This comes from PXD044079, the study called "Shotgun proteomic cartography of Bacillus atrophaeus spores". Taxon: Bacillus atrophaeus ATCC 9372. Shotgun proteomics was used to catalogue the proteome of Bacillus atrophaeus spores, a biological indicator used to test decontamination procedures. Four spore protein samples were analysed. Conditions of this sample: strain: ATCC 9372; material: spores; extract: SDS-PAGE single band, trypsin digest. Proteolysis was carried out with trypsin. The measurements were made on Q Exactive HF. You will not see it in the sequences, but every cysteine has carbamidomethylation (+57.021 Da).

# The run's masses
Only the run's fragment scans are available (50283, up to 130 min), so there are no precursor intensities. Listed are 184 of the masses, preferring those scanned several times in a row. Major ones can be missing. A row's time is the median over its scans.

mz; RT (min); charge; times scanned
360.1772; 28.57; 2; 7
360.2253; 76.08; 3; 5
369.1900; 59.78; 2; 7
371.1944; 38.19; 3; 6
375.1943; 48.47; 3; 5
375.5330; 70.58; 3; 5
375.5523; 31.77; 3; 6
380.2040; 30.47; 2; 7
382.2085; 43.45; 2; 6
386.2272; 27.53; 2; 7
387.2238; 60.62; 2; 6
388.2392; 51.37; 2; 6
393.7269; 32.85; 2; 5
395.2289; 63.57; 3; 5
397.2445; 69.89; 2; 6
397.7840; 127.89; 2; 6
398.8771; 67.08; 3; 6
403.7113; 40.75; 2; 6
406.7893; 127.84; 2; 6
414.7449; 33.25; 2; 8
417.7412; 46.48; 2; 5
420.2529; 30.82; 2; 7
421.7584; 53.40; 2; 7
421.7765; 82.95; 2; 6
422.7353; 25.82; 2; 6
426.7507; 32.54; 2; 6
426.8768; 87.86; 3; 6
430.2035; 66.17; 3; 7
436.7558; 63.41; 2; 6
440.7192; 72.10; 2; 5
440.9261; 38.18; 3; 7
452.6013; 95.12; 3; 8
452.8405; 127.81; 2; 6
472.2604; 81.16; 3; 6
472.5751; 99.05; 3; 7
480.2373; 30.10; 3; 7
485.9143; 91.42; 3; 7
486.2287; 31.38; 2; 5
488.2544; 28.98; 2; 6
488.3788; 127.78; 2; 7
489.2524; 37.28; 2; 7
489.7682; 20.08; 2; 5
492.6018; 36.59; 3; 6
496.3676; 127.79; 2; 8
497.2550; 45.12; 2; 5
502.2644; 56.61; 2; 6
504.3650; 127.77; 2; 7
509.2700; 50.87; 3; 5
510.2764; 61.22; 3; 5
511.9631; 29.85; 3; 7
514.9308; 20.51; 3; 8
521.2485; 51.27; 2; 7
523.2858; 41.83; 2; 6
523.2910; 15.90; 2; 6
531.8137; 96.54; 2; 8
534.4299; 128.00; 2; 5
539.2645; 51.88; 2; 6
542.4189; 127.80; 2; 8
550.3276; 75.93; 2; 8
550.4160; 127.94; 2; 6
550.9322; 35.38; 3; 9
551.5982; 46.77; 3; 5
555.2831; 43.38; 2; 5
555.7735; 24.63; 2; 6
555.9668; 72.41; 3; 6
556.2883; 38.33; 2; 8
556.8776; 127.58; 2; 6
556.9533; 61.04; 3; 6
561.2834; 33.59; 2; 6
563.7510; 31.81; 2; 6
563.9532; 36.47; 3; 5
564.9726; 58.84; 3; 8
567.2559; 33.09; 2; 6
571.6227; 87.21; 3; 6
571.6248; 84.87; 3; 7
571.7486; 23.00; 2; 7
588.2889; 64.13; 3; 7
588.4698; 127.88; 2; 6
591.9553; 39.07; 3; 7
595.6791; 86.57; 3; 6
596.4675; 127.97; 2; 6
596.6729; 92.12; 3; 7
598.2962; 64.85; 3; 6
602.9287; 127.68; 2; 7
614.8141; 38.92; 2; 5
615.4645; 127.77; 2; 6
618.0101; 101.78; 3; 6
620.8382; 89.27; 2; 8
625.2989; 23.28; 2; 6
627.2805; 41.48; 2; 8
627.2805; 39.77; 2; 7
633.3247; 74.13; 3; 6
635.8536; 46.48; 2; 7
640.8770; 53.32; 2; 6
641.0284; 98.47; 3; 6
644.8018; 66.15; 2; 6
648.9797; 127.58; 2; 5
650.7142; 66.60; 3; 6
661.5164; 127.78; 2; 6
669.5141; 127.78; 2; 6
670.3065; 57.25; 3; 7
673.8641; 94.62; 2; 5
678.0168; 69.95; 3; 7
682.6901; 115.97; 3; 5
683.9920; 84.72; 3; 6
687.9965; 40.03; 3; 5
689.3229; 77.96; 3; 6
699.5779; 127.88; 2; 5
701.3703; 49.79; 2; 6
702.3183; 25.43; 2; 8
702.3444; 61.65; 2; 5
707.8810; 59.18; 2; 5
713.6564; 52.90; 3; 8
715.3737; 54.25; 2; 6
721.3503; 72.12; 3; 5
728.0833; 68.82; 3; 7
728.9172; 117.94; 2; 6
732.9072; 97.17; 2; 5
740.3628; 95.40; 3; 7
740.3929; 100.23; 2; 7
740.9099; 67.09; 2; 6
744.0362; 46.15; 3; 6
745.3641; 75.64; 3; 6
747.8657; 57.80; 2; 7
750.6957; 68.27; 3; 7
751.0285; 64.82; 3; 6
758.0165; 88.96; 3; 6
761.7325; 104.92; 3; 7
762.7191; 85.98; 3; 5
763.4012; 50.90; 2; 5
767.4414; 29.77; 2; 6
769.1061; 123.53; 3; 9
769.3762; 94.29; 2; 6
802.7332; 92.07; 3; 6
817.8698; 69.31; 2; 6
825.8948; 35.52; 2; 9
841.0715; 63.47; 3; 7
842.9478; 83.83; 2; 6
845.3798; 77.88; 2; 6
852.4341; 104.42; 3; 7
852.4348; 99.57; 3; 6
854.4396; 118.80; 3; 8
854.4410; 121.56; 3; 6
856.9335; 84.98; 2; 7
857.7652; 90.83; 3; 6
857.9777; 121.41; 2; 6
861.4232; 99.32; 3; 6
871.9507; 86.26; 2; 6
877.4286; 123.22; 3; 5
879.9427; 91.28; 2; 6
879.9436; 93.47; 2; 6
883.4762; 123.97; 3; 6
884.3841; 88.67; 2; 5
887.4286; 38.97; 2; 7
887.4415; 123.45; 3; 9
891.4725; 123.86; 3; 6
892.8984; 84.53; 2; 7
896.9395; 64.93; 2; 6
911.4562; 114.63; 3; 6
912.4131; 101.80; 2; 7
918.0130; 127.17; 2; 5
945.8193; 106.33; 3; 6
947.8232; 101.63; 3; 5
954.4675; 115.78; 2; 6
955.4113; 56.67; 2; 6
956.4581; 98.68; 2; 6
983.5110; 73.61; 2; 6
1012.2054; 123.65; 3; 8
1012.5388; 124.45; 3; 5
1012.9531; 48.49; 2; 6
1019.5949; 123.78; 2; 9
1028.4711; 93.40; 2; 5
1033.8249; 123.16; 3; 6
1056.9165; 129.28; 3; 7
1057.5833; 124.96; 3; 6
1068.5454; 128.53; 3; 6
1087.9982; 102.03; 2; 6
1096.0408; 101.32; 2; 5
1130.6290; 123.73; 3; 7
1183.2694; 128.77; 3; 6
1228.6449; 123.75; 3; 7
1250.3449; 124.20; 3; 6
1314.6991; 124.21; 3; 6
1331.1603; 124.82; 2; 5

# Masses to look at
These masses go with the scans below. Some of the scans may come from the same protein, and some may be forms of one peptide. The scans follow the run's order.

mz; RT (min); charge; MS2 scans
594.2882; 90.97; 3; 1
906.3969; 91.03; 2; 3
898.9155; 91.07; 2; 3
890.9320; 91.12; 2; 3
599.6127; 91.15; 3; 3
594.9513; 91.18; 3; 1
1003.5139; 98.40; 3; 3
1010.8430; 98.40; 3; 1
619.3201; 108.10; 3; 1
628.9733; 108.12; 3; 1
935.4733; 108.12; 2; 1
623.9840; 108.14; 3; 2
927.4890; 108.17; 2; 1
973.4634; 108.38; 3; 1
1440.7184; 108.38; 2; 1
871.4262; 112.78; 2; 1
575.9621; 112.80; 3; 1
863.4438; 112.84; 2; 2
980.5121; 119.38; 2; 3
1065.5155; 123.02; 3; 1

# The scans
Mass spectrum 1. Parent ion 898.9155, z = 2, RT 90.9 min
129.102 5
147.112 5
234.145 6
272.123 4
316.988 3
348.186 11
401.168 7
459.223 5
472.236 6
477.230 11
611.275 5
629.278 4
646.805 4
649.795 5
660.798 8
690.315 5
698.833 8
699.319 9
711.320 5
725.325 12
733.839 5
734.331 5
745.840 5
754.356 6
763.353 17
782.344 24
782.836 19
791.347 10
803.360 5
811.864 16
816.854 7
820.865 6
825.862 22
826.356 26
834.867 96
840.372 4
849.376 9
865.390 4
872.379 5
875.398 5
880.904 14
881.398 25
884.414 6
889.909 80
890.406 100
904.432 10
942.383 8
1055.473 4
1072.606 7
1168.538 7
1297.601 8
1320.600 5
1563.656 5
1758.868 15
Peptide matches: {"VGDEVEIIGLQEENSK with a calcium ion in place of two protons (+37.947 Da) (unlocalised)": "90%"}
Matched peaks:
129.102 5 a2
147.112 5 y1
234.145 6 y2
272.123 4 b3
316.988 3 ?
348.186 11 y3
401.168 7 b4
459.223 5 y4-H2O
472.236 6 ?
477.230 11 y4
611.275 5 b6-H2O
629.278 4 b6
646.805 4 ?
649.795 5 ?
660.798 8 ?
690.315 5 y12-NH3++
698.833 8 y12++
699.319 9 ?
711.320 5 ?
725.325 12 ?
733.839 5 ?
734.331 5 ?
745.840 5 ?
754.356 6 y13-H2O++
763.353 17 y13++
782.344 24 ?
782.836 19 ?
791.347 10 ?
803.360 5 ?
811.864 16 y14-H2O++
816.854 7 ?
820.865 6 y14++
825.862 22 ?
826.356 26 ?
834.867 96 ?
840.372 4 y15-H2O++
849.376 9 y15++
865.390 4 ?
872.379 5 ?
875.398 5 ?
880.904 14 ?
881.398 25 ?
884.414 6 ?
889.909 80 parent-H2O++
890.406 100 parent-NH3++
904.432 10 ?
942.383 8 y8
1055.473 4 y9
1072.606 7 ?
1168.538 7 y10
1297.601 8 y11
1320.600 5 b12
1563.656 5 b14
1758.868 15 ?

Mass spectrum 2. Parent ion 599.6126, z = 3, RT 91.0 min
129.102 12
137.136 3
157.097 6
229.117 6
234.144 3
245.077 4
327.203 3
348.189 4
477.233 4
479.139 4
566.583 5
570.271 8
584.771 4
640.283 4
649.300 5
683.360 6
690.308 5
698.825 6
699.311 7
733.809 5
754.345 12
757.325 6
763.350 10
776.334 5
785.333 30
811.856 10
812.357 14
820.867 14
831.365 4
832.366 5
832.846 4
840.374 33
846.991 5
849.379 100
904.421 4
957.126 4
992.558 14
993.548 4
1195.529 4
The same neutral mass as scan 1, at another charge and at about the same time. A modification may sit on another residue here, which would move the fragments between the two sites. Shared peaks include that scan's y2, y3, y4, y12++, y13++, y14++ and y15++.
Peptide matches: {"VGDEVEIIGLQEENSK with a calcium ion in place of two protons (+37.947 Da); the site is not settled": "90%"}
Matched peaks:
129.102 12 a2
137.136 3 ?
157.097 6 b2
229.117 6 EV internal
234.144 3 y2
245.077 4 DE internal
327.203 3 ?
348.189 4 y3
477.233 4 y4
479.139 4 ?
566.583 5 ?
570.271 8 ?
584.771 4 ?
640.283 4 y11-H2O++
649.300 5 y11++
683.360 6 ?
690.308 5 y12-NH3++
698.825 6 y12++
699.311 7 ?
733.809 5 ?
754.345 12 y13-H2O++
757.325 6 ?
763.350 10 y13++
776.334 5 ?
785.333 30 ?
811.856 10 y14-H2O++
812.357 14 y14-NH3++
820.867 14 y14++
831.365 4 ?
832.366 5 ?
832.846 4 ?
840.374 33 y15-H2O++
846.991 5 ?
849.379 100 y15++
904.421 4 y8
957.126 4 ?
992.558 14 ?
993.548 4 ?
1195.529 4 ?

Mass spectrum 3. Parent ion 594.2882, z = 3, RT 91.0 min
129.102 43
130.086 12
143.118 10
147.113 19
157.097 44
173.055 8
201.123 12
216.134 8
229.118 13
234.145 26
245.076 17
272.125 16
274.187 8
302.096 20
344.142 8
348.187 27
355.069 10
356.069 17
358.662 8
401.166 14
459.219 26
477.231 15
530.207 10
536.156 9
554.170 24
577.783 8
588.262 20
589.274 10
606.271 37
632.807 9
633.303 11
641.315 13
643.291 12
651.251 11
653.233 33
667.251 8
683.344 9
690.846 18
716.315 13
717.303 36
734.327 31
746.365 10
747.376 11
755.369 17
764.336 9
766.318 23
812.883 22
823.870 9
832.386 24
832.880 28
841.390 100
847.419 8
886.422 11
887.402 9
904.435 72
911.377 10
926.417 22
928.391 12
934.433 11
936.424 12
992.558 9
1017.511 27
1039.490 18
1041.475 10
Relative to scan 2, the neutral mass is about 15.97 Da lighter. Recurring here: scan 2's b2, y2, y3, y4 and y8. Moved by the same mass, divided by the ion's charge: scan 2's y11++ to 641.315, y12++ to 690.846, y13++ to 755.369, y14++ to 812.883, y15++ to 841.390.
Peptide matches: {"VGDEVEIIGLQEENSK with a sodium ion in place of a proton (+21.982 Da) (unlocalised)": "90%"}
Matched peaks:
129.102 43 a2
130.086 12 y1-NH3
143.118 10 ?
147.113 19 y1
157.097 44 b2
173.055 8 GD internal
201.123 12 EV-CO internal
216.134 8 y2-H2O
229.118 13 EV internal
234.145 26 y2
245.076 17 DE internal
272.125 16 b3
274.187 8 ?
302.096 20 GDE internal
344.142 8 DEV internal
348.187 27 y3
355.069 10 ?
356.069 17 ?
358.662 8 y6-H2O++
401.166 14 b4
459.219 26 y4-H2O
477.231 15 y4
530.207 10 ?
536.156 9 ?
554.170 24 ?
577.783 8 ?
588.262 20 y5-H2O
589.274 10 ?
606.271 37 y5
632.807 9 y11-NH3++
633.303 11 y11-NH3++ isotope
641.315 13 y11++
643.291 12 ?
651.251 11 b6
653.233 33 ?
667.251 8 ?
683.344 9 ?
690.846 18 y12++
716.315 13 y6-H2O
717.303 36 y6-NH3
734.327 31 y6
746.365 10 y13-H2O++
747.376 11 ?
755.369 17 y13++
764.336 9 b7
766.318 23 ?
812.883 22 y14++
823.870 9 ?
832.386 24 y15-H2O++
832.880 28 y15-NH3++
841.390 100 y15++
847.419 8 y7
886.422 11 y8-H2O
887.402 9 y8-NH3
904.435 72 y8
911.377 10 ?
926.417 22 ?
928.391 12 ?
934.433 11 b9
936.424 12 ?
992.558 9 ?
1017.511 27 y9
1039.490 18 ?
1041.475 10 ?

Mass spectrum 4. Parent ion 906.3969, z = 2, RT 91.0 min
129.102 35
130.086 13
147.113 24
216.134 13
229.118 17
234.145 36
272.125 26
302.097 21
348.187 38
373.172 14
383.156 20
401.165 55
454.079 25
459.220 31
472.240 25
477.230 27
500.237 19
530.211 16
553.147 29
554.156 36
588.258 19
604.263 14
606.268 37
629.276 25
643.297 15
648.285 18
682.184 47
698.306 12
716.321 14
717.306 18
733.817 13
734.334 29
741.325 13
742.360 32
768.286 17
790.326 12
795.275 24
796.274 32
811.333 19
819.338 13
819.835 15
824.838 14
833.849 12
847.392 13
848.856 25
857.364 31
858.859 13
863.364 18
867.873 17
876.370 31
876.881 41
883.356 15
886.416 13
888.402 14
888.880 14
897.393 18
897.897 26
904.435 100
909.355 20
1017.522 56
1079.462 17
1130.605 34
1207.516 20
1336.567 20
Against scan 1, the neutral mass is about 14.96 Da heavier. Recurring here: scan 1's b3, y1, y2, y3 and y4.
Peptide matches: {"VGDEVEIIGLQEENSK with an iron(III) ion in place of three protons (+52.911 Da); the site is not settled": "90%"}
Matched peaks:
129.102 35 a2
130.086 13 y1-NH3
147.113 24 y1
216.134 13 y2-H2O
229.118 17 VE internal
234.145 36 y2
272.125 26 b3
302.097 21 ?
348.187 38 y3
373.172 14 ?
383.156 20 ?
401.165 55 ?
454.079 25 b4
459.220 31 y4-H2O
472.240 25 ?
477.230 27 y4
500.237 19 LQEE internal
530.211 16 ?
553.147 29 b5
554.156 36 ?
588.258 19 y5-H2O
604.263 14 ?
606.268 37 y5
629.276 25 ?
643.297 15 ?
648.285 18 ?
682.184 47 b6
698.306 12 ?
716.321 14 y6-H2O
717.306 18 y6-NH3
733.817 13 ?
734.334 29 y6
741.325 13 ?
742.360 32 ?
768.286 17 ?
790.326 12 ?
795.275 24 b7
796.274 32 ?
811.333 19 ?
819.338 13 y14-H2O++
819.835 15 y14-NH3++
824.838 14 ?
833.849 12 ?
847.392 13 ?
848.856 25 ?
857.364 31 ?
858.859 13 ?
863.364 18 ?
867.873 17 ?
876.370 31 ?
876.881 41 ?
883.356 15 ?
886.416 13 ?
888.402 14 ?
888.880 14 ?
897.393 18 parent-H2O++
897.897 26 parent-H2O++ isotope
904.435 100 y8
909.355 20 ?
1017.522 56 y9
1079.462 17 ?
1130.605 34 y10
1207.516 20 ?
1336.567 20 ?

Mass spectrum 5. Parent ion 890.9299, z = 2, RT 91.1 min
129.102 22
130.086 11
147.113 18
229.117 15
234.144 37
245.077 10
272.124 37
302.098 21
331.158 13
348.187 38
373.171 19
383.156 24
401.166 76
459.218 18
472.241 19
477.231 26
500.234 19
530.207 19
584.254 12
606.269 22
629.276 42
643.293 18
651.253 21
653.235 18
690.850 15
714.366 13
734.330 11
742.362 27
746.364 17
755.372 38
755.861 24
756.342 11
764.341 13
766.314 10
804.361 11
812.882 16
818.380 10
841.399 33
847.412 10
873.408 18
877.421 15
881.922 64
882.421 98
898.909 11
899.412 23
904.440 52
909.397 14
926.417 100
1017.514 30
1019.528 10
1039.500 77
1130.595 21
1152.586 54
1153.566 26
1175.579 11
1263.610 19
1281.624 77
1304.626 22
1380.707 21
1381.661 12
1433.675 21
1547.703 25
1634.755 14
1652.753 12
The same neutral mass as scan 3, at another charge and at about the same time. Shared peaks include scan 3's y6, y7, y8, y9, y12++, y13++, y14++ and y15++.
Peptide matches: {"VGDEVEIIGLQEENSK and a sodium ion in place of a proton (+21.982 Da), position not fixed by the fragments": "90%"}
Matched peaks:
129.102 22 a2
130.086 11 y1-NH3
147.113 18 y1
229.117 15 EV internal
234.144 37 y2
245.077 10 DE internal
272.124 37 b3
302.098 21 GDE internal
331.158 13 y3-NH3
348.187 38 y3
373.171 19 a4
383.156 24 b4-H2O
401.166 76 b4
459.218 18 y4-H2O
472.241 19 a5
477.231 26 y4
500.234 19 b5
530.207 19 ?
584.254 12 ?
606.269 22 y5
629.276 42 ?
643.293 18 ?
651.253 21 b6
653.235 18 ?
690.850 15 y12++
714.366 13 ?
734.330 11 y6
742.362 27 ?
746.364 17 y13-H2O++
755.372 38 y13++
755.861 24 ?
756.342 11 ?
764.341 13 b7
766.314 10 ?
804.361 11 y14-NH3++
812.882 16 y14++
818.380 10 ?
841.399 33 y15++
847.412 10 y7
873.408 18 ?
877.421 15 b8
881.922 64 parent-H2O++
882.421 98 parent-NH3++
898.909 11 ?
899.412 23 ?
904.440 52 y8
909.397 14 ?
926.417 100 ?
1017.514 30 y9
1019.528 10 ?
1039.500 77 ?
1130.595 21 y10
1152.586 54 ?
1153.566 26 ?
1175.579 11 b11
1263.610 19 y11-H2O
1281.624 77 y11
1304.626 22 b12
1380.707 21 y12
1381.661 12 ?
1433.675 21 b13
1547.703 25 b14
1634.755 14 b15
1652.753 12 ?

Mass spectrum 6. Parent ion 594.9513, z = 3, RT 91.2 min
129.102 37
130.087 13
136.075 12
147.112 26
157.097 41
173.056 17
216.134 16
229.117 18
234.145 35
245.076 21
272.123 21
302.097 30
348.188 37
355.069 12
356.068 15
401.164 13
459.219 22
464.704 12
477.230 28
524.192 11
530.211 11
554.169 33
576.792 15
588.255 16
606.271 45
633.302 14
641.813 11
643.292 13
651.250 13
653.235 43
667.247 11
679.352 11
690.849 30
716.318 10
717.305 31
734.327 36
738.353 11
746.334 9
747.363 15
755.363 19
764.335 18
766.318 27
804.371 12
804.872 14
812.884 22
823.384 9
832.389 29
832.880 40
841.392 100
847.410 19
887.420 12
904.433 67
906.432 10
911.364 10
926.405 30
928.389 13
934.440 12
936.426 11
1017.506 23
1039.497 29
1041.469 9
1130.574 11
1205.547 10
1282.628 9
Against scan 5, this peptide measures about 1.99 Da heavier. Recurring here: that scan's y2, y3, y4, y5, y6, y7, y8 and y9. Moved by the same mass: scan 5's b6 to 653.235, b7 to 766.318.
Peptide matches: {"VGDEVEIIGLQEENSK with an aluminium ion in place of three protons (+23.958 Da) (unlocalised)": "90%"}
Matched peaks:
129.102 37 a2
130.087 13 y1-NH3
136.075 12 ?
147.112 26 y1
157.097 41 b2
173.056 17 GD internal
216.134 16 y2-H2O
229.117 18 EV internal
234.145 35 y2
245.076 21 DE internal
272.123 21 b3
302.097 30 GDE internal
348.188 37 y3
355.069 12 ?
356.068 15 ?
401.164 13 b4
459.219 22 y4-H2O
464.704 12 ?
477.230 28 y4
524.192 11 ?
530.211 11 ?
554.169 33 ?
576.792 15 ?
588.255 16 y5-H2O
606.271 45 y5
633.302 14 y11-H2O++
641.813 11 ?
643.292 13 ?
651.250 13 ?
653.235 43 b6
667.247 11 ?
679.352 11 ?
690.849 30 ?
716.318 10 y6-H2O
717.305 31 y6-NH3
734.327 36 y6
738.353 11 ?
746.334 9 ?
747.363 15 y13-H2O++
755.363 19 ?
764.335 18 ?
766.318 27 b7
804.371 12 ?
804.872 14 y14-H2O++
812.884 22 ?
823.384 9 ?
832.389 29 ?
832.880 40 ?
841.392 100 ?
847.410 19 y7
887.420 12 y8-NH3
904.433 67 y8
906.432 10 ?
911.364 10 ?
926.405 30 ?
928.389 13 ?
934.440 12 ?
936.426 11 b9
1017.506 23 y9
1039.497 29 ?
1041.469 9 ?
1130.574 11 ?
1205.547 10 ?
1282.628 9 ?

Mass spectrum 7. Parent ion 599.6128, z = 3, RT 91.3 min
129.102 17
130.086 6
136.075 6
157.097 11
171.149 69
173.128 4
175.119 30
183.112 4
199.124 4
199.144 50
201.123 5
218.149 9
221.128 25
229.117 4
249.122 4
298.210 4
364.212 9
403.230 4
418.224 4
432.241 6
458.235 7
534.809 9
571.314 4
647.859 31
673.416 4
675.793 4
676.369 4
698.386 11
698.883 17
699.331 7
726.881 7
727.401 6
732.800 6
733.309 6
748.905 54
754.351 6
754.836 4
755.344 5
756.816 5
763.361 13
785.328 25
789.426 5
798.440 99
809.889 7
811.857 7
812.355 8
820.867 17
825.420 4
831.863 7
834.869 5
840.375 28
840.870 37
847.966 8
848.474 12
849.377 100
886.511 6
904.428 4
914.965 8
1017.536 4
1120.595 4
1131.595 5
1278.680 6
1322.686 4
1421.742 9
Peptide matches: no peptide assigned

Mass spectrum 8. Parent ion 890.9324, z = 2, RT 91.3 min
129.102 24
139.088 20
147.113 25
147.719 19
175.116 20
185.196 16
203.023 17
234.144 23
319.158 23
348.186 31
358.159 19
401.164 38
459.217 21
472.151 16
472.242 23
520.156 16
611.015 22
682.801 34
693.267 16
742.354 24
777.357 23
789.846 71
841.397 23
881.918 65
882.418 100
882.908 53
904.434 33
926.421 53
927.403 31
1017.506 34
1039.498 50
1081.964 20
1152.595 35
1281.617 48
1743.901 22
The same precursor as scan 5 and at about the same time. A modification may sit on another residue here, which would move the fragments between the two sites. Recurring here: that scan's b4, y1, y2, y3, y11 and y15++.
Peptide matches: {"VGDEVEIIGLQEENSK plus a sodium ion in place of a proton (+21.982 Da), site not determined": "90%"}
Matched peaks:
129.102 24 a2
139.088 20 b2-H2O
147.113 25 y1
147.719 19 ?
175.116 20 ?
185.196 16 ?
203.023 17 ?
234.144 23 y2
319.158 23 ?
348.186 31 y3
358.159 19 EVE internal
401.164 38 b4
459.217 21 y4-H2O
472.151 16 ?
472.242 23 ?
520.156 16 ?
611.015 22 ?
682.801 34 ?
693.267 16 ?
742.354 24 b7
777.357 23 ?
789.846 71 ?
841.397 23 y15++
881.918 65 parent-H2O++
882.418 100 parent-NH3++
882.908 53 ?
904.434 33 ?
926.421 53 y8
927.403 31 ?
1017.506 34 ?
1039.498 50 y9
1081.964 20 ?
1152.595 35 y10
1281.617 48 y11
1743.901 22 ?

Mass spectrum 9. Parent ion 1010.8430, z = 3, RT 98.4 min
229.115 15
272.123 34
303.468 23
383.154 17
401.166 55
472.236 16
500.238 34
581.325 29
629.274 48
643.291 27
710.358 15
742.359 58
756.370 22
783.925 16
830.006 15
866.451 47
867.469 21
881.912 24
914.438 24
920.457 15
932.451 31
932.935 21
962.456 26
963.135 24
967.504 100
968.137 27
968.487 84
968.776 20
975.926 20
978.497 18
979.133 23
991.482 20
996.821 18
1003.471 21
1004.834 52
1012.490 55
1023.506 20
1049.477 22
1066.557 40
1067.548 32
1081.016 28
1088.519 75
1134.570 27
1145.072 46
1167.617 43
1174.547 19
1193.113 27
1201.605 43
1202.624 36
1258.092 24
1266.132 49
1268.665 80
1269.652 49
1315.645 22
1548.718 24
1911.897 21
Relative to scan 5, this peptide measures about 1249.66 Da heavier. Shared peaks include scan 5's b3, b4 and b5.
Peptide matches: {"VGDEVEIIGLQEENSKTTVTGVEMFRK plus a sodium ion in place of a proton (+21.982 Da), site not determined": "90%"}
Matched peaks:
229.115 15 EV internal
272.123 34 b3
303.468 23 ?
383.154 17 b4-H2O
401.166 55 b4
472.236 16 a5
500.238 34 b5
581.325 29 y4
629.274 48 b6
643.291 27 ?
710.358 15 y5
742.359 58 b7
756.370 22 ?
783.925 16 ?
830.006 15 ?
866.451 47 y7
867.469 21 ?
881.912 24 b16++
914.438 24 ?
920.457 15 ?
932.451 31 b17++
932.935 21 ?
962.456 26 ?
963.135 24 ?
967.504 100 y8
968.137 27 ?
968.487 84 ?
968.776 20 ?
975.926 20 ?
978.497 18 ?
979.133 23 ?
991.482 20 ?
996.821 18 ?
1003.471 21 y17++
1004.834 52 parent-H2O+++
1012.490 55 ?
1023.506 20 b19-H2O++
1049.477 22 ?
1066.557 40 y9
1067.548 32 ?
1081.016 28 ?
1088.519 75 y19++
1134.570 27 ?
1145.072 46 y20++
1167.617 43 y10
1174.547 19 ?
1193.113 27 y21-NH3++
1201.605 43 y21++
1202.624 36 ?
1258.092 24 ?
1266.132 49 y22++
1268.665 80 y11
1269.652 49 ?
1315.645 22 ?
1548.718 24 ?
1911.897 21 ?

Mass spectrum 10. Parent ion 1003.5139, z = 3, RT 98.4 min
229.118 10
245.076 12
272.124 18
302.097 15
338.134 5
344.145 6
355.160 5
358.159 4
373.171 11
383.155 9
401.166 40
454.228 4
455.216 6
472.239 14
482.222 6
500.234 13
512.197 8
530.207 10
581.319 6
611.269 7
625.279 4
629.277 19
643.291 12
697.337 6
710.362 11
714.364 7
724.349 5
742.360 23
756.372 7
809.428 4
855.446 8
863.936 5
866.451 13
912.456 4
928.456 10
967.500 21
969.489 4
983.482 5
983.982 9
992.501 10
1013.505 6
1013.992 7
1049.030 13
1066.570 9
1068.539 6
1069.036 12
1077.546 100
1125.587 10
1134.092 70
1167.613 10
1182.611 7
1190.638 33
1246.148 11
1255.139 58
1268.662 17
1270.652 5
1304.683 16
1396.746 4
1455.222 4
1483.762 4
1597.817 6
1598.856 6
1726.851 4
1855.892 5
Relative to scan 9, this peptide measures about 21.99 Da lighter. Shared peaks include that scan's b7, y4, y5, y7, y8, y9, y10 and y11. Moved by the same mass, divided by the ion's charge: that scan's y19++ to 1077.546, y20++ to 1134.092, y21++ to 1190.638, y22++ to 1255.139.
Peptide matches: {"VGDEVEIIGLQEENSKTTVTGVEMFRK": "99%"}
Matched peaks:
229.118 10 EV internal
245.076 12 DE internal
272.124 18 b3
302.097 15 GDE internal
338.134 5 ?
344.145 6 DEV internal
355.160 5 ?
358.159 4 EVE internal
373.171 11 a4
383.155 9 b4-H2O
401.166 40 b4
454.228 4 ?
455.216 6 ?
472.239 14 a5
482.222 6 b5-H2O
500.234 13 b5
512.197 8 ?
530.207 10 ?
581.319 6 y4
611.269 7 b6-H2O
625.279 4 ?
629.277 19 b6
643.291 12 ?
697.337 6 ?
710.362 11 y5
714.364 7 a7
724.349 5 b7-H2O
742.360 23 b7
756.372 7 ?
809.428 4 y6
855.446 8 b8
863.936 5 y15++
866.451 13 y7
912.456 4 b9
928.456 10 y16++
967.500 21 y8
969.489 4 ?
983.482 5 y17-H2O++
983.982 9 y17-NH3++
992.501 10 y17++
1013.505 6 ?
1013.992 7 ?
1049.030 13 y18++
1066.570 9 y9
1068.539 6 y19-H2O++
1069.036 12 y19-NH3++
1077.546 100 y19++
1125.587 10 y20-NH3++
1134.092 70 y20++
1167.613 10 y10
1182.611 7 ?
1190.638 33 y21++
1246.148 11 y22-H2O++
1255.139 58 y22++
1268.662 17 y11
1270.652 5 ?
1304.683 16 y23++
1396.746 4 y12
1455.222 4 y26++
1483.762 4 ?
1597.817 6 y14
1598.856 6 ?
1726.851 4 y15
1855.892 5 y16

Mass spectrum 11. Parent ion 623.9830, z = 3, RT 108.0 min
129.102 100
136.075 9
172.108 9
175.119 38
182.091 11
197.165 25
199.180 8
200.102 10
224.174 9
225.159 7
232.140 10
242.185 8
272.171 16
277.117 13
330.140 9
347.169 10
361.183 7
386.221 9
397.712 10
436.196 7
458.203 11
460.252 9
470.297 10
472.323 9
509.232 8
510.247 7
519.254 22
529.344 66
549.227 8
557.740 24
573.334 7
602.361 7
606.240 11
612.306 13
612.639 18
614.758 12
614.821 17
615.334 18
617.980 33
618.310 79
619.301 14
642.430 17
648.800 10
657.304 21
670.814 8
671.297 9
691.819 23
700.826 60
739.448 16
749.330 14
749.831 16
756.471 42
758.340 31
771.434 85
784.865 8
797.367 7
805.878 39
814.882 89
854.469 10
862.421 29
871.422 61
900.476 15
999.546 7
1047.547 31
Peptide matches: {"KLLDYAEAGDNIGALLR with a calcium ion in place of two protons (+37.947 Da) (unlocalised)": "90%"}
Matched peaks:
129.102 100 ?
136.075 9 imm. Y
172.108 9 ?
175.119 38 y1
182.091 11 ?
197.165 25 ?
199.180 8 ?
200.102 10 ?
224.174 9 b2-H2O
225.159 7 b2-NH3
232.140 10 ?
242.185 8 b2
272.171 16 ?
277.117 13 ?
330.140 9 ?
347.169 10 ?
361.183 7 ?
386.221 9 ?
397.712 10 ?
436.196 7 b7++
458.203 11 ?
460.252 9 ?
470.297 10 b4
472.323 9 y4
509.232 8 ?
510.247 7 ?
519.254 22 ?
529.344 66 y5
549.227 8 b10-NH3++
557.740 24 b10++
573.334 7 ?
602.361 7 ?
606.240 11 b11-NH3++
612.306 13 ?
612.639 18 ?
614.758 12 b11++
614.821 17 ?
615.334 18 ?
617.980 33 parent-H2O+++
618.310 79 parent-NH3+++
619.301 14 y12++
642.430 17 y6
648.800 10 ?
657.304 21 ?
670.814 8 ?
671.297 9 b12++
691.819 23 y13-H2O++
700.826 60 y13++
739.448 16 y7-NH3
749.330 14 y14-H2O++
749.831 16 y14-NH3++
756.471 42 y7
758.340 31 y14++
771.434 85 ?
784.865 8 ?
797.367 7 ?
805.878 39 y15-H2O++
814.882 89 y15++
854.469 10 y8-NH3
862.421 29 y16-H2O++
871.422 61 y16++
900.476 15 ?
999.546 7 y10
1047.547 31 ?

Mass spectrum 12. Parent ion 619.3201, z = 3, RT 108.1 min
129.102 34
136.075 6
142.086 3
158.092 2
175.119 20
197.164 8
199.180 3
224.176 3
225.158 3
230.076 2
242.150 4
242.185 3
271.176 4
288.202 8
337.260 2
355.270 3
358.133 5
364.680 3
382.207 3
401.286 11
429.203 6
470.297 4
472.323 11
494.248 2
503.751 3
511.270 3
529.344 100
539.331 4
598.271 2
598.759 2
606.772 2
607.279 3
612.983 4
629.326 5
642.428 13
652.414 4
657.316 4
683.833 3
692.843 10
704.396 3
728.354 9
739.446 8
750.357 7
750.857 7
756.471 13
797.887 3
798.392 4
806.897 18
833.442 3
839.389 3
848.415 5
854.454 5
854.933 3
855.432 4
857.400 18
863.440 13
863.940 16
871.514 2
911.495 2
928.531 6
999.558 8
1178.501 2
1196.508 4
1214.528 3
Against scan 11, this peptide measures about 13.99 Da lighter. The peaks in common include scan 11's b2, y1, y4, y5, y6, y7 and y10. Moved by the same mass, divided by the ion's charge: scan 11's b7++ to 429.203.
Peptide matches: {"KLLDYAEAGDNIGALLR with an aluminium ion in place of three protons (+23.958 Da) (unlocalised)": "90%"}
Matched peaks:
129.102 34 ?
136.075 6 imm. Y
142.086 3 ?
158.092 2 y1-NH3
175.119 20 y1
197.164 8 ?
199.180 3 ?
224.176 3 b2-H2O
225.158 3 b2-NH3
230.076 2 DN internal
242.150 4 IGA internal
242.185 3 b2
271.176 4 y2-NH3
288.202 8 y2
337.260 2 b3-H2O
355.270 3 b3
358.133 5 AGDN internal
364.680 3 b6++
382.207 3 ?
401.286 11 y3
429.203 6 b7++
470.297 4 ?
472.323 11 y4
494.248 2 ?
503.751 3 ?
511.270 3 ?
529.344 100 y5
539.331 4 ?
598.271 2 ?
598.759 2 b11-H2O++
606.772 2 ?
607.279 3 ?
612.983 4 ?
629.326 5 a5
642.428 13 y6
652.414 4 ?
657.316 4 b5
683.833 3 ?
692.843 10 ?
704.396 3 ?
728.354 9 b6
739.446 8 y7-NH3
750.357 7 ?
750.857 7 ?
756.471 13 y7
797.887 3 ?
798.392 4 ?
806.897 18 ?
833.442 3 ?
839.389 3 b7-H2O
848.415 5 ?
854.454 5 ?
854.933 3 ?
855.432 4 y16-H2O++
857.400 18 b7
863.440 13 ?
863.940 16 ?
871.514 2 ?
911.495 2 y9-NH3
928.531 6 ?
999.558 8 y10
1178.501 2 ?
1196.508 4 b11-H2O
1214.528 3 b11

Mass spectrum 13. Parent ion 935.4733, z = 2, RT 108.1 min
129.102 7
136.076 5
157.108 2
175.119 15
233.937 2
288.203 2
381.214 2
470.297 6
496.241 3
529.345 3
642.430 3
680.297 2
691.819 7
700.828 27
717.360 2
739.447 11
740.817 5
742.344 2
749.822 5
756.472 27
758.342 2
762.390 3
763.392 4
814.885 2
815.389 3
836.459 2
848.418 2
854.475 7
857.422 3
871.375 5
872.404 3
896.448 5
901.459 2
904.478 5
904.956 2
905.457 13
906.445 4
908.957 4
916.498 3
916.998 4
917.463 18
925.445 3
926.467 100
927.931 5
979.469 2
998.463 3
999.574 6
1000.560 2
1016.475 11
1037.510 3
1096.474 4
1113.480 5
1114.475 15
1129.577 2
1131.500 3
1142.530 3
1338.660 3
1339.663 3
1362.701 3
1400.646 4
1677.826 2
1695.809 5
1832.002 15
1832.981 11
The same neutral mass as scan 11, at another charge and at about the same time. A modification may sit on another residue here, which would move the fragments between the two sites. Recurring here: scan 11's b4, y1, y5, y6, y7, y13++, y14++ and y15++.
Peptide matches: {"KLLDYAEAGDNIGALLR and a calcium ion in place of two protons (+37.947 Da), position not fixed by the fragments": "90%"}
Matched peaks:
129.102 7 ?
136.076 5 imm. Y
157.108 2 y1-H2O
175.119 15 y1
233.937 2 ?
288.203 2 y2
381.214 2 ?
470.297 6 b4
496.241 3 ?
529.345 3 y5
642.430 3 y6
680.297 2 ?
691.819 7 y13-H2O++
700.828 27 y13++
717.360 2 ?
739.447 11 y7-NH3
740.817 5 ?
742.344 2 ?
749.822 5 y14-NH3++
756.472 27 y7
758.342 2 y14++
762.390 3 ?
763.392 4 ?
814.885 2 y15++
815.389 3 y15++ isotope
836.459 2 ?
848.418 2 b16++
854.475 7 ?
857.422 3 ?
871.375 5 ?
872.404 3 ?
896.448 5 ?
901.459 2 ?
904.478 5 b8
904.956 2 ?
905.457 13 ?
906.445 4 ?
908.957 4 ?
916.498 3 ?
916.998 4 ?
917.463 18 ?
925.445 3 ?
926.467 100 parent-H2O++
927.931 5 ?
979.469 2 ?
998.463 3 ?
999.574 6 ?
1000.560 2 ?
1016.475 11 ?
1037.510 3 y10
1096.474 4 ?
1113.480 5 ?
1114.475 15 b10
1129.577 2 ?
1131.500 3 ?
1142.530 3 ?
1338.660 3 ?
1339.663 3 ?
1362.701 3 ?
1400.646 4 y13
1677.826 2 b16-H2O
1695.809 5 ?
1832.002 15 ?
1832.981 11 ?

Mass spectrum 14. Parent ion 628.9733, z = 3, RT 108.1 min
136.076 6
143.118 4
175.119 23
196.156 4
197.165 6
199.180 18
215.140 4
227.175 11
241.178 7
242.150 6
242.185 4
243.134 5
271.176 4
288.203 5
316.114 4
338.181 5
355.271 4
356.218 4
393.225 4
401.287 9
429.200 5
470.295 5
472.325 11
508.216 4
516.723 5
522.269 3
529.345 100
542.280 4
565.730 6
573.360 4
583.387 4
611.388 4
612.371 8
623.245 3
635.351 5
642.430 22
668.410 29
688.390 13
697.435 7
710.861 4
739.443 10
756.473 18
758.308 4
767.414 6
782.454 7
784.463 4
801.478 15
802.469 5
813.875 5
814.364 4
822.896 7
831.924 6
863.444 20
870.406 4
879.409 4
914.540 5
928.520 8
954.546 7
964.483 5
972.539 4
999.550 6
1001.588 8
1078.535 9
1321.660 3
Relative to scan 13, the neutral mass is about 14.97 Da heavier. Shared peaks include scan 13's b4, y1, y2, y5, y6 and y7.
Peptide matches: {"KLLDYAEAGDNIGALLR, carrying an iron(III) ion in place of three protons (+52.911 Da) at an undetermined site": "90%"}
Matched peaks:
136.076 6 imm. Y
143.118 4 ?
175.119 23 y1
196.156 4 ?
197.165 6 ?
199.180 18 LL-CO internal
215.140 4 ?
227.175 11 LL internal
241.178 7 ?
242.150 6 IGA internal
242.185 4 b2
243.134 5 ?
271.176 4 y2-NH3
288.203 5 y2
316.114 4 ?
338.181 5 ?
355.271 4 b3
356.218 4 ?
393.225 4 ?
401.287 9 y3
429.200 5 ?
470.295 5 b4
472.325 11 y4
508.216 4 ?
516.723 5 ?
522.269 3 ?
529.345 100 y5
542.280 4 ?
565.730 6 ?
573.360 4 ?
583.387 4 ?
611.388 4 ?
612.371 8 ?
623.245 3 ?
635.351 5 ?
642.430 22 y6
668.410 29 ?
688.390 13 ?
697.435 7 ?
710.861 4 ?
739.443 10 y7-NH3
756.473 18 y7
758.308 4 ?
767.414 6 ?
782.454 7 ?
784.463 4 ?
801.478 15 ?
802.469 5 ?
813.875 5 ?
814.364 4 ?
822.896 7 ?
831.924 6 ?
863.444 20 ?
870.406 4 ?
879.409 4 ?
914.540 5 ?
928.520 8 y9
954.546 7 ?
964.483 5 ?
972.539 4 ?
999.550 6 y10
1001.588 8 ?
1078.535 9 ?
1321.660 3 ?

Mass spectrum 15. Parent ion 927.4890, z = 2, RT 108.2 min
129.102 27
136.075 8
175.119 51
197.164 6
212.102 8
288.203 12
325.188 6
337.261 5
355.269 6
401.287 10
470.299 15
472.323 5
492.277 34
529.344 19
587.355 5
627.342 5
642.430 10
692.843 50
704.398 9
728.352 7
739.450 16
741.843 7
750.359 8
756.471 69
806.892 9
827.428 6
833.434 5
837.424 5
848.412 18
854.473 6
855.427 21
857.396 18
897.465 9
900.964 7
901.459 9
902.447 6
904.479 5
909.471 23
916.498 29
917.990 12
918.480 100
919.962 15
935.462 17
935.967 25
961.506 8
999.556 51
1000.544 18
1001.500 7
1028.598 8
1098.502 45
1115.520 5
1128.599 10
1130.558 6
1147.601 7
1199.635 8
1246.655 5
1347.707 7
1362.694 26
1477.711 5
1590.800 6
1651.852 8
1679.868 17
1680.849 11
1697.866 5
Relative to scan 12, the neutral mass is about 1.98 Da lighter. The peaks in common include scan 12's b3, y1, y2, y3, y4, y5, y6 and y7.
Peptide matches: {"KLLDYAEAGDNIGALLR with a sodium ion in place of a proton (+21.982 Da) (unlocalised)": "90%"}
Matched peaks:
129.102 27 ?
136.075 8 imm. Y
175.119 51 y1
197.164 6 ?
212.102 8 ?
288.203 12 y2
325.188 6 ?
337.261 5 b3-H2O
355.269 6 b3
401.287 10 y3
470.299 15 b4
472.323 5 y4
492.277 34 ?
529.344 19 y5
587.355 5 ?
627.342 5 ?
642.430 10 y6
692.843 50 y13++
704.398 9 b6
728.352 7 ?
739.450 16 y7-NH3
741.843 7 y14-NH3++
750.359 8 y14++
756.471 69 y7
806.892 9 y15++
827.428 6 ?
833.434 5 b7
837.424 5 ?
848.412 18 ?
854.473 6 ?
855.427 21 ?
857.396 18 ?
897.465 9 ?
900.964 7 ?
901.459 9 ?
902.447 6 ?
904.479 5 b8
909.471 23 ?
916.498 29 ?
917.990 12 ?
918.480 100 parent-H2O++
919.962 15 ?
935.462 17 ?
935.967 25 ?
961.506 8 b9
999.556 51 ?
1000.544 18 ?
1001.500 7 ?
1028.598 8 ?
1098.502 45 b10
1115.520 5 ?
1128.599 10 ?
1130.558 6 ?
1147.601 7 ?
1199.635 8 ?
1246.655 5 ?
1347.707 7 ?
1362.694 26 ?
1477.711 5 ?
1590.800 6 ?
1651.852 8 ?
1679.868 17 b16
1680.849 11 ?
1697.866 5 ?

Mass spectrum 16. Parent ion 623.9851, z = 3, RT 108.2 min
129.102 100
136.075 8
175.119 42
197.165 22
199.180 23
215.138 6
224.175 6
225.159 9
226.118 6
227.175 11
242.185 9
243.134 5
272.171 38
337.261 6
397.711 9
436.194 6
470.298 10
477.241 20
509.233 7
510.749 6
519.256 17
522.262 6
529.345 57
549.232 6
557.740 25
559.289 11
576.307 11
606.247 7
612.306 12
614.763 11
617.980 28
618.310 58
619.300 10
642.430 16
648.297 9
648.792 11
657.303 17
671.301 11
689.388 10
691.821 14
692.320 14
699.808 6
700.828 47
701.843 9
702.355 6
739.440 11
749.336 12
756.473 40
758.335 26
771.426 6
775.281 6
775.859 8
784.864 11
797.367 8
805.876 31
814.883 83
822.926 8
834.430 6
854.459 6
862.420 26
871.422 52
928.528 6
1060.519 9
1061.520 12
Same neutral mass as scan 13, at another charge and at about the same time. A modification may sit on another residue here, which would move the fragments between the two sites. Shared peaks include scan 13's b4, y1, y5, y6, y7, y13++, y14++ and y15++.
Peptide matches: {"KLLDYAEAGDNIGALLR with a calcium ion in place of two protons (+37.947 Da); the site is not settled": "90%"}
Matched peaks:
129.102 100 ?
136.075 8 imm. Y
175.119 42 y1
197.165 22 ?
199.180 23 LL-CO internal
215.138 6 ?
224.175 6 b2-H2O
225.159 9 b2-NH3
226.118 6 ?
227.175 11 LL internal
242.185 9 b2
243.134 5 ?
272.171 38 ?
337.261 6 b3-H2O
397.711 9 ?
436.194 6 b7++
470.298 10 b4
477.241 20 ?
509.233 7 ?
510.749 6 ?
519.256 17 ?
522.262 6 ?
529.345 57 y5
549.232 6 b10-NH3++
557.740 25 b10++
559.289 11 ?
576.307 11 ?
606.247 7 b11-NH3++
612.306 12 ?
614.763 11 b11++
617.980 28 parent-H2O+++
618.310 58 parent-NH3+++
619.300 10 y12++
642.430 16 y6
648.297 9 ?
648.792 11 ?
657.303 17 ?
671.301 11 b12++
689.388 10 ?
691.821 14 y13-H2O++
692.320 14 y13-NH3++
699.808 6 b13++
700.828 47 y13++
701.843 9 ?
702.355 6 ?
739.440 11 y7-NH3
749.336 12 y14-H2O++
756.473 40 y7
758.335 26 y14++
771.426 6 ?
775.281 6 ?
775.859 8 ?
784.864 11 ?
797.367 8 ?
805.876 31 y15-H2O++
814.883 83 y15++
822.926 8 ?
834.430 6 ?
854.459 6 y8-NH3
862.420 26 y16-H2O++
871.422 52 y16++
928.528 6 y9
1060.519 9 ?
1061.520 12 ?

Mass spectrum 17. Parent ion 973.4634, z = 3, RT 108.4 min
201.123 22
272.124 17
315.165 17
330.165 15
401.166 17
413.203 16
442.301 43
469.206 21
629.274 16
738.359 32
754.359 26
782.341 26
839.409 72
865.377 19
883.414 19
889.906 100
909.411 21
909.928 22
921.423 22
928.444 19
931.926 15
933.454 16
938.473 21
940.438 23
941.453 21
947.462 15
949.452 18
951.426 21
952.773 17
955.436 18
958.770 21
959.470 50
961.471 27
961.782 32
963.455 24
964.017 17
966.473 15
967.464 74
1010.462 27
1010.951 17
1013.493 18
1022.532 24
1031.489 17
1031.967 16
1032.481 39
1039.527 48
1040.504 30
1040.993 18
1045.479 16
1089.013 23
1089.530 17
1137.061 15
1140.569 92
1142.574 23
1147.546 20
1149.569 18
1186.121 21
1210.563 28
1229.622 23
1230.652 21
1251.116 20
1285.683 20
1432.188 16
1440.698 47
Peptide matches: {"VGDEVEIIGLQEENSKTTVTGVEMFR and a calcium ion in place of two protons (+37.947 Da), position not fixed by the fragments": "40%"}
Matched peaks:
201.123 22 TV internal
272.124 17 b3
315.165 17 ?
330.165 15 ?
401.166 17 b4
413.203 16 ?
442.301 43 ?
469.206 21 ?
629.274 16 b6
738.359 32 y6
754.359 26 ?
782.341 26 ?
839.409 72 y7
865.377 19 ?
883.414 19 ?
889.906 100 b16++
909.411 21 ?
909.928 22 ?
921.423 22 ?
928.444 19 ?
931.926 15 b17-NH3++
933.454 16 ?
938.473 21 y8
940.438 23 b17++
941.453 21 ?
947.462 15 ?
949.452 18 ?
951.426 21 ?
952.773 17 ?
955.436 18 ?
958.770 21 ?
959.470 50 ?
961.471 27 ?
961.782 32 ?
963.455 24 ?
964.017 17 ?
966.473 15 ?
967.464 74 parent-H2O+++
1010.462 27 ?
1010.951 17 ?
1013.493 18 ?
1022.532 24 ?
1031.489 17 b19-H2O++
1031.967 16 b19-NH3++
1032.481 39 y18++
1039.527 48 y9
1040.504 30 b19++
1040.993 18 ?
1045.479 16 ?
1089.013 23 y19++
1089.530 17 ?
1137.061 15 ?
1140.569 92 y10
1142.574 23 ?
1147.546 20 ?
1149.569 18 ?
1186.121 21 ?
1210.563 28 ?
1229.622 23 ?
1230.652 21 ?
1251.116 20 y22-NH3++
1285.683 20 ?
1432.188 16 ?
1440.698 47 ?

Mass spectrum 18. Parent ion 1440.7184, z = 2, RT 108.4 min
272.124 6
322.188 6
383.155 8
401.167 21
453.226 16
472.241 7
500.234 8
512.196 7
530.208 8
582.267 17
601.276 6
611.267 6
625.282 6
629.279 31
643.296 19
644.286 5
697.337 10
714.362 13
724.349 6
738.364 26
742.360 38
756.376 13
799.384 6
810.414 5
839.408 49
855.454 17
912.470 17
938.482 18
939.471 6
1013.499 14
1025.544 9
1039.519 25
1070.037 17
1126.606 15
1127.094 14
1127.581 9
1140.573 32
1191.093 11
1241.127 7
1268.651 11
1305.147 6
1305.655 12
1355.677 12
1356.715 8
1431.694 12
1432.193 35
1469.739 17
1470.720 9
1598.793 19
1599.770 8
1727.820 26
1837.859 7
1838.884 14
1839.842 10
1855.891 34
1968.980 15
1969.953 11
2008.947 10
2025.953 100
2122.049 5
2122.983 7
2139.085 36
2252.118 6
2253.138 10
Compared with scan 10, the neutral mass is about 128.10 Da lighter. Shared peaks include that scan's b3, b4, b5, b6, b7, b8 and b9. Shifted by that mass: that scan's y4 to 453.226 (y3 here), y5 to 582.267 (y4 here), y7 to 738.364 (y6 here), y8 to 839.408 (y7 here), y9 to 938.482 (y8 here).
Peptide matches: {"VGDEVEIIGLQEENSKTTVTGVEMFR": "99%"}
Matched peaks:
272.124 6 b3
322.188 6 y2
383.155 8 b4-H2O
401.167 21 b4
453.226 16 y3
472.241 7 a5
500.234 8 b5
512.196 7 ?
530.208 8 ?
582.267 17 y4
601.276 6 ?
611.267 6 b6-H2O
625.282 6 ?
629.279 31 b6
643.296 19 ?
644.286 5 ?
697.337 10 ?
714.362 13 a7
724.349 6 b7-H2O
738.364 26 y6
742.360 38 b7
756.376 13 ?
799.384 6 ?
810.414 5 ?
839.408 49 y7
855.454 17 b8
912.470 17 b9
938.482 18 y8
939.471 6 ?
1013.499 14 y18++
1025.544 9 b10
1039.519 25 y9
1070.037 17 y19++
1126.606 15 ?
1127.094 14 ?
1127.581 9 ?
1140.573 32 y10
1191.093 11 y21++
1241.127 7 ?
1268.651 11 y11
1305.147 6 y23++
1305.655 12 y23++ isotope
1355.677 12 y12
1356.715 8 ?
1431.694 12 parent-H2O++
1432.193 35 parent-NH3++
1469.739 17 y13
1470.720 9 ?
1598.793 19 y14
1599.770 8 ?
1727.820 26 y15
1837.859 7 y16-H2O
1838.884 14 y16-NH3
1839.842 10 ?
1855.891 34 y16
1968.980 15 y17
1969.953 11 ?
2008.947 10 y18-NH3
2025.953 100 y18
2122.049 5 y19-NH3
2122.983 7 ?
2139.085 36 y19
2252.118 6 y20
2253.138 10 y20 isotope

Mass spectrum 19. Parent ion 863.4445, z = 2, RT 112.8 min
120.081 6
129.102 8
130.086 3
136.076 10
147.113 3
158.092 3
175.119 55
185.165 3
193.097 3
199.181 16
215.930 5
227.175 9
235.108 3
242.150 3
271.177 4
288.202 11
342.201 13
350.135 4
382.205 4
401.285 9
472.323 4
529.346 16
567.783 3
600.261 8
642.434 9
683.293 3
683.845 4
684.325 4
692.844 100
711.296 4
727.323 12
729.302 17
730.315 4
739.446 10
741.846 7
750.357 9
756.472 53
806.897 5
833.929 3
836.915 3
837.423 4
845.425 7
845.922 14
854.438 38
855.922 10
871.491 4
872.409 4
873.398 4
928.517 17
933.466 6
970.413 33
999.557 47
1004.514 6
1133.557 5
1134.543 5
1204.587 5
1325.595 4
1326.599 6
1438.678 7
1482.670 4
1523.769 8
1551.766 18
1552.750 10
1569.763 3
Peptide matches: no reliable match

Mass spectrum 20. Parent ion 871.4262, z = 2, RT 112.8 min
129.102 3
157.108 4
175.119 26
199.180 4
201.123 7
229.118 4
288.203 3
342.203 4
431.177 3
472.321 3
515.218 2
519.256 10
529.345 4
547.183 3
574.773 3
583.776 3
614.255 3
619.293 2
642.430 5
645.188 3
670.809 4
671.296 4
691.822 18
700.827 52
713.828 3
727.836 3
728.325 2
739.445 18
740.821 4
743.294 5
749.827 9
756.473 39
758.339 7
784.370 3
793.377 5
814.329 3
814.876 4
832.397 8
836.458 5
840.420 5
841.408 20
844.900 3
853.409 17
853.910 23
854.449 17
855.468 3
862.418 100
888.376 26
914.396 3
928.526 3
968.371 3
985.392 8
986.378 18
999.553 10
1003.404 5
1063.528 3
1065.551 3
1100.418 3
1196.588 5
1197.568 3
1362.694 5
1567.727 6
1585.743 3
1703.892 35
Peptide matches: no reliable match

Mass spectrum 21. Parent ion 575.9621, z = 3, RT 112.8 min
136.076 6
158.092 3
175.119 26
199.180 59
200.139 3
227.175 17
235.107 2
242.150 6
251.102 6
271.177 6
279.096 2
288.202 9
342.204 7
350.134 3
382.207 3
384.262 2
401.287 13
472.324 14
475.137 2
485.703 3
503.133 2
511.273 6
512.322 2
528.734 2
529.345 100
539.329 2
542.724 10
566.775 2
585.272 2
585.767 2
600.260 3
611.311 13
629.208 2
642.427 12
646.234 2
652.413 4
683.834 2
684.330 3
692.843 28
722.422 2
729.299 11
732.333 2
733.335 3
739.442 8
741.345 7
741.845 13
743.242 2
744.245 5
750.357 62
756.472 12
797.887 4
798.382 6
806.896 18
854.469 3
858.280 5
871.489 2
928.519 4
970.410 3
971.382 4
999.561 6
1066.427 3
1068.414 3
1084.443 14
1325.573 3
Against scan 15, the neutral mass is about 128.10 Da lighter. The peaks in common include that scan's y3, y4, y5, y6, y7, y13++, y14++ and y15++. Moved by the same mass: scan 15's b3 to 227.175 (b2 here), b4 to 342.204 (b3 here), b10 to 970.410 (b9 here).
Peptide matches: {"LLDYAEAGDNIGALLR plus a sodium ion in place of a proton (+21.982 Da), site not determined": "90%"}
Matched peaks:
136.076 6 imm. Y
158.092 3 y1-NH3
175.119 26 y1
199.180 59 a2
200.139 3 ?
227.175 17 b2
235.107 2 YA internal
242.150 6 IGA internal
251.102 6 DY-CO internal
271.177 6 y2-NH3
279.096 2 DY internal
288.202 9 y2
342.204 7 b3
350.134 3 DYA internal
382.207 3 ?
384.262 2 y3-NH3
401.287 13 y3
472.324 14 y4
475.137 2 ?
485.703 3 ?
503.133 2 ?
511.273 6 ?
512.322 2 y5-NH3
528.734 2 ?
529.345 100 y5
539.329 2 ?
542.724 10 ?
566.775 2 ?
585.272 2 ?
585.767 2 ?
600.260 3 ?
611.311 13 y12++
629.208 2 ?
642.427 12 y6
646.234 2 ?
652.413 4 ?
683.834 2 y13-H2O++
684.330 3 y13-NH3++
692.843 28 y13++
722.422 2 ?
729.299 11 ?
732.333 2 ?
733.335 3 ?
739.442 8 y7-NH3
741.345 7 y14-H2O++
741.845 13 y14-NH3++
743.242 2 ?
744.245 5 ?
750.357 62 y14++
756.472 12 y7
797.887 4 y15-H2O++
798.382 6 y15-NH3++
806.896 18 y15++
854.469 3 y8-NH3
858.280 5 ?
871.489 2 ?
928.519 4 y9
970.410 3 b9
971.382 4 ?
999.561 6 y10
1066.427 3 ?
1068.414 3 ?
1084.443 14 b10
1325.573 3 ?

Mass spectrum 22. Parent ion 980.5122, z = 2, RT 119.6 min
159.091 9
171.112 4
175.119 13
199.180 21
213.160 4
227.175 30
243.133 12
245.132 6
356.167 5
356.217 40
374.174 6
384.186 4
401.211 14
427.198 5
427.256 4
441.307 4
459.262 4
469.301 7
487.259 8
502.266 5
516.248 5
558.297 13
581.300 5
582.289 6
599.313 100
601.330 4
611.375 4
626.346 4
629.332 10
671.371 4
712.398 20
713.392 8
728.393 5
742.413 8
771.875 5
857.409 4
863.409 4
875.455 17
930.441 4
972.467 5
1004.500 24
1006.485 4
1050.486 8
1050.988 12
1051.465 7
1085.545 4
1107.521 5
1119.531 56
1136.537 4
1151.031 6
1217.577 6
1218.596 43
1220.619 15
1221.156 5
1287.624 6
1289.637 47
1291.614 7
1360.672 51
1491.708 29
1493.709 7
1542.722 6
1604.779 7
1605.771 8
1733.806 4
Peptide matches: {"ILELMAAVDEYIPTPER": "99%"}
Matched peaks:
159.091 9 ?
171.112 4 AV internal
175.119 13 y1
199.180 21 a2
213.160 4 ?
227.175 30 b2
243.133 12 LE internal
245.132 6 LM internal
356.167 5 ?
356.217 40 b3
374.174 6 ELM internal
384.186 4 y3-NH3
401.211 14 y3
427.198 5 ?
427.256 4 ?
441.307 4 a4
459.262 4 ?
469.301 7 b4
487.259 8 LELM internal
502.266 5 y4
516.248 5 ?
558.297 13 ?
581.300 5 y5-H2O
582.289 6 y5-NH3
599.313 100 y5
601.330 4 ?
611.375 4 ?
626.346 4 ?
629.332 10 ?
671.371 4 b6
712.398 20 y6
713.392 8 ?
728.393 5 ?
742.413 8 b7
771.875 5 ?
857.409 4 ?
863.409 4 ?
875.455 17 y7
930.441 4 ?
972.467 5 ?
1004.500 24 y8
1006.485 4 ?
1050.486 8 ?
1050.988 12 ?
1051.465 7 ?
1085.545 4 b10
1107.521 5 ?
1119.531 56 y9
1136.537 4 ?
1151.031 6 ?
1217.577 6 ?
1218.596 43 y10
1220.619 15 ?
1221.156 5 ?
1287.624 6 ?
1289.637 47 y11
1291.614 7 ?
1360.672 51 y12
1491.708 29 y13
1493.709 7 ?
1542.722 6 ?
1604.779 7 y14
1605.771 8 y14 isotope
1733.806 4 ?

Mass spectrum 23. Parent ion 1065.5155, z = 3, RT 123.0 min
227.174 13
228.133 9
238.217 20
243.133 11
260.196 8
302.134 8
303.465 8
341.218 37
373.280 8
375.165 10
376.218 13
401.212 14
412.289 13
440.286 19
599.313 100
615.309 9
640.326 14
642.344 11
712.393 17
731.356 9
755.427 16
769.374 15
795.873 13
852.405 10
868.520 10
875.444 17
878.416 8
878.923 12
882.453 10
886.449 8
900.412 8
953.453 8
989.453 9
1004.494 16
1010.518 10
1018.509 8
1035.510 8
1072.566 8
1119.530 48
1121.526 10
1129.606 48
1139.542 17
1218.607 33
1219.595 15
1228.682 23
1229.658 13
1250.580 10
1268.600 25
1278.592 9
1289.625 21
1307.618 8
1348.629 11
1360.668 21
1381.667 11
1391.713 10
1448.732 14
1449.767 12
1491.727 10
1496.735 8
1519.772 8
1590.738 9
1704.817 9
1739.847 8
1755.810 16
Against scan 22, the neutral mass is about 1234.51 Da heavier. The peaks in common include that scan's y6, y7, y8, y9, y10, y11, y12 and y13. Moved by the same mass: scan 22's b3 to 1590.738 (b14 here).
Peptide matches: {"ALEGDAEYEEKILELMAAVDEYIPTPER": "90%"}
Matched peaks:
227.174 13 ?
228.133 9 ?
238.217 20 ?
243.133 11 ?
260.196 8 ?
302.134 8 ?
303.465 8 ?
341.218 37 ?
373.280 8 ?
375.165 10 ?
376.218 13 ?
401.212 14 y3
412.289 13 ?
440.286 19 ?
599.313 100 y5
615.309 9 ?
640.326 14 ?
642.344 11 ?
712.393 17 y6
731.356 9 b13++
755.427 16 ?
769.374 15 ?
795.873 13 b14++
852.405 10 b15++
868.520 10 ?
875.444 17 y7
878.416 8 ?
878.923 12 ?
882.453 10 ?
886.449 8 ?
900.412 8 ?
953.453 8 b17++
989.453 9 ?
1004.494 16 y8
1010.518 10 ?
1018.509 8 ?
1035.510 8 ?
1072.566 8 ?
1119.530 48 y9
1121.526 10 ?
1129.606 48 ?
1139.542 17 ?
1218.607 33 y10
1219.595 15 ?
1228.682 23 ?
1229.658 13 ?
1250.580 10 ?
1268.600 25 ?
1278.592 9 ?
1289.625 21 y11
1307.618 8 ?
1348.629 11 b12
1360.668 21 y12
1381.667 11 ?
1391.713 10 ?
1448.732 14 ?
1449.767 12 ?
1491.727 10 y13
1496.735 8 y26-H2O++
1519.772 8 ?
1590.738 9 b14
1704.817 9 ?
1739.847 8 ?
1755.810 16 ?

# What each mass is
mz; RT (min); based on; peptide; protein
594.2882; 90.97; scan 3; VGDEVEIIGLQEENSK, carrying a sodium ion in place of a proton (+21.982 Da) at an undetermined site; tuf
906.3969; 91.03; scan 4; VGDEVEIIGLQEENSK + an iron(III) ion in place of three protons (+52.911 Da) (site open); tuf
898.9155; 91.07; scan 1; VGDEVEIIGLQEENSK with a calcium ion in place of two protons (+37.947 Da); the site is not settled; tuf
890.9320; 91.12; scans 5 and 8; VGDEVEIIGLQEENSK plus a sodium ion in place of a proton (+21.982 Da), site not determined; tuf
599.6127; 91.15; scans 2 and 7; VGDEVEIIGLQEENSK, carrying a calcium ion in place of two protons (+37.947 Da) at an undetermined site; tuf
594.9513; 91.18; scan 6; VGDEVEIIGLQEENSK + an aluminium ion in place of three protons (+23.958 Da) (site open); tuf
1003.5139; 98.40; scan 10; VGDEVEIIGLQEENSKTTVTGVEMFRK; tuf
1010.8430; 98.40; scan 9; VGDEVEIIGLQEENSKTTVTGVEMFRK + a sodium ion in place of a proton (+21.982 Da) (site open); tuf
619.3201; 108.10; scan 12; KLLDYAEAGDNIGALLR with an aluminium ion in place of three protons (+23.958 Da) (unlocalised); tuf
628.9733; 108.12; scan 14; KLLDYAEAGDNIGALLR, carrying an iron(III) ion in place of three protons (+52.911 Da) at an undetermined site; tuf
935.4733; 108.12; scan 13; KLLDYAEAGDNIGALLR + a calcium ion in place of two protons (+37.947 Da) (site open); tuf
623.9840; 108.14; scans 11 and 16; KLLDYAEAGDNIGALLR + a calcium ion in place of two protons (+37.947 Da) (site open); tuf
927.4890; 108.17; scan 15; KLLDYAEAGDNIGALLR and a sodium ion in place of a proton (+21.982 Da), position not fixed by the fragments; tuf
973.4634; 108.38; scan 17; VGDEVEIIGLQEENSKTTVTGVEMFR + a calcium ion in place of two protons (+37.947 Da) (site open) (only a guess); tuf, if the peptide is right
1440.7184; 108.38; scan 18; VGDEVEIIGLQEENSKTTVTGVEMFR; tuf
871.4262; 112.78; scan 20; unassigned; -
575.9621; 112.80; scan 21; LLDYAEAGDNIGALLR with a sodium ion in place of a proton (+21.982 Da); the site is not settled; tuf
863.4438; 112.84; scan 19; unassigned; -
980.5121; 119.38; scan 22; ILELMAAVDEYIPTPER; tuf
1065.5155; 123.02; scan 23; ALEGDAEYEEKILELMAAVDEYIPTPER; tuf

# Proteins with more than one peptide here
- Scans 1, 2, 3, 4, 5, 6, 8, 9, 10, 11, 12, 13, 14, 15, 16, 18, 21, 22 and 23: 7 peptides of Elongation factor Tu (tuf, A0ABN3ZL50). These scans cover residues 179-206 and 240-282 of its 396 residues. Scan 17 may belong here too.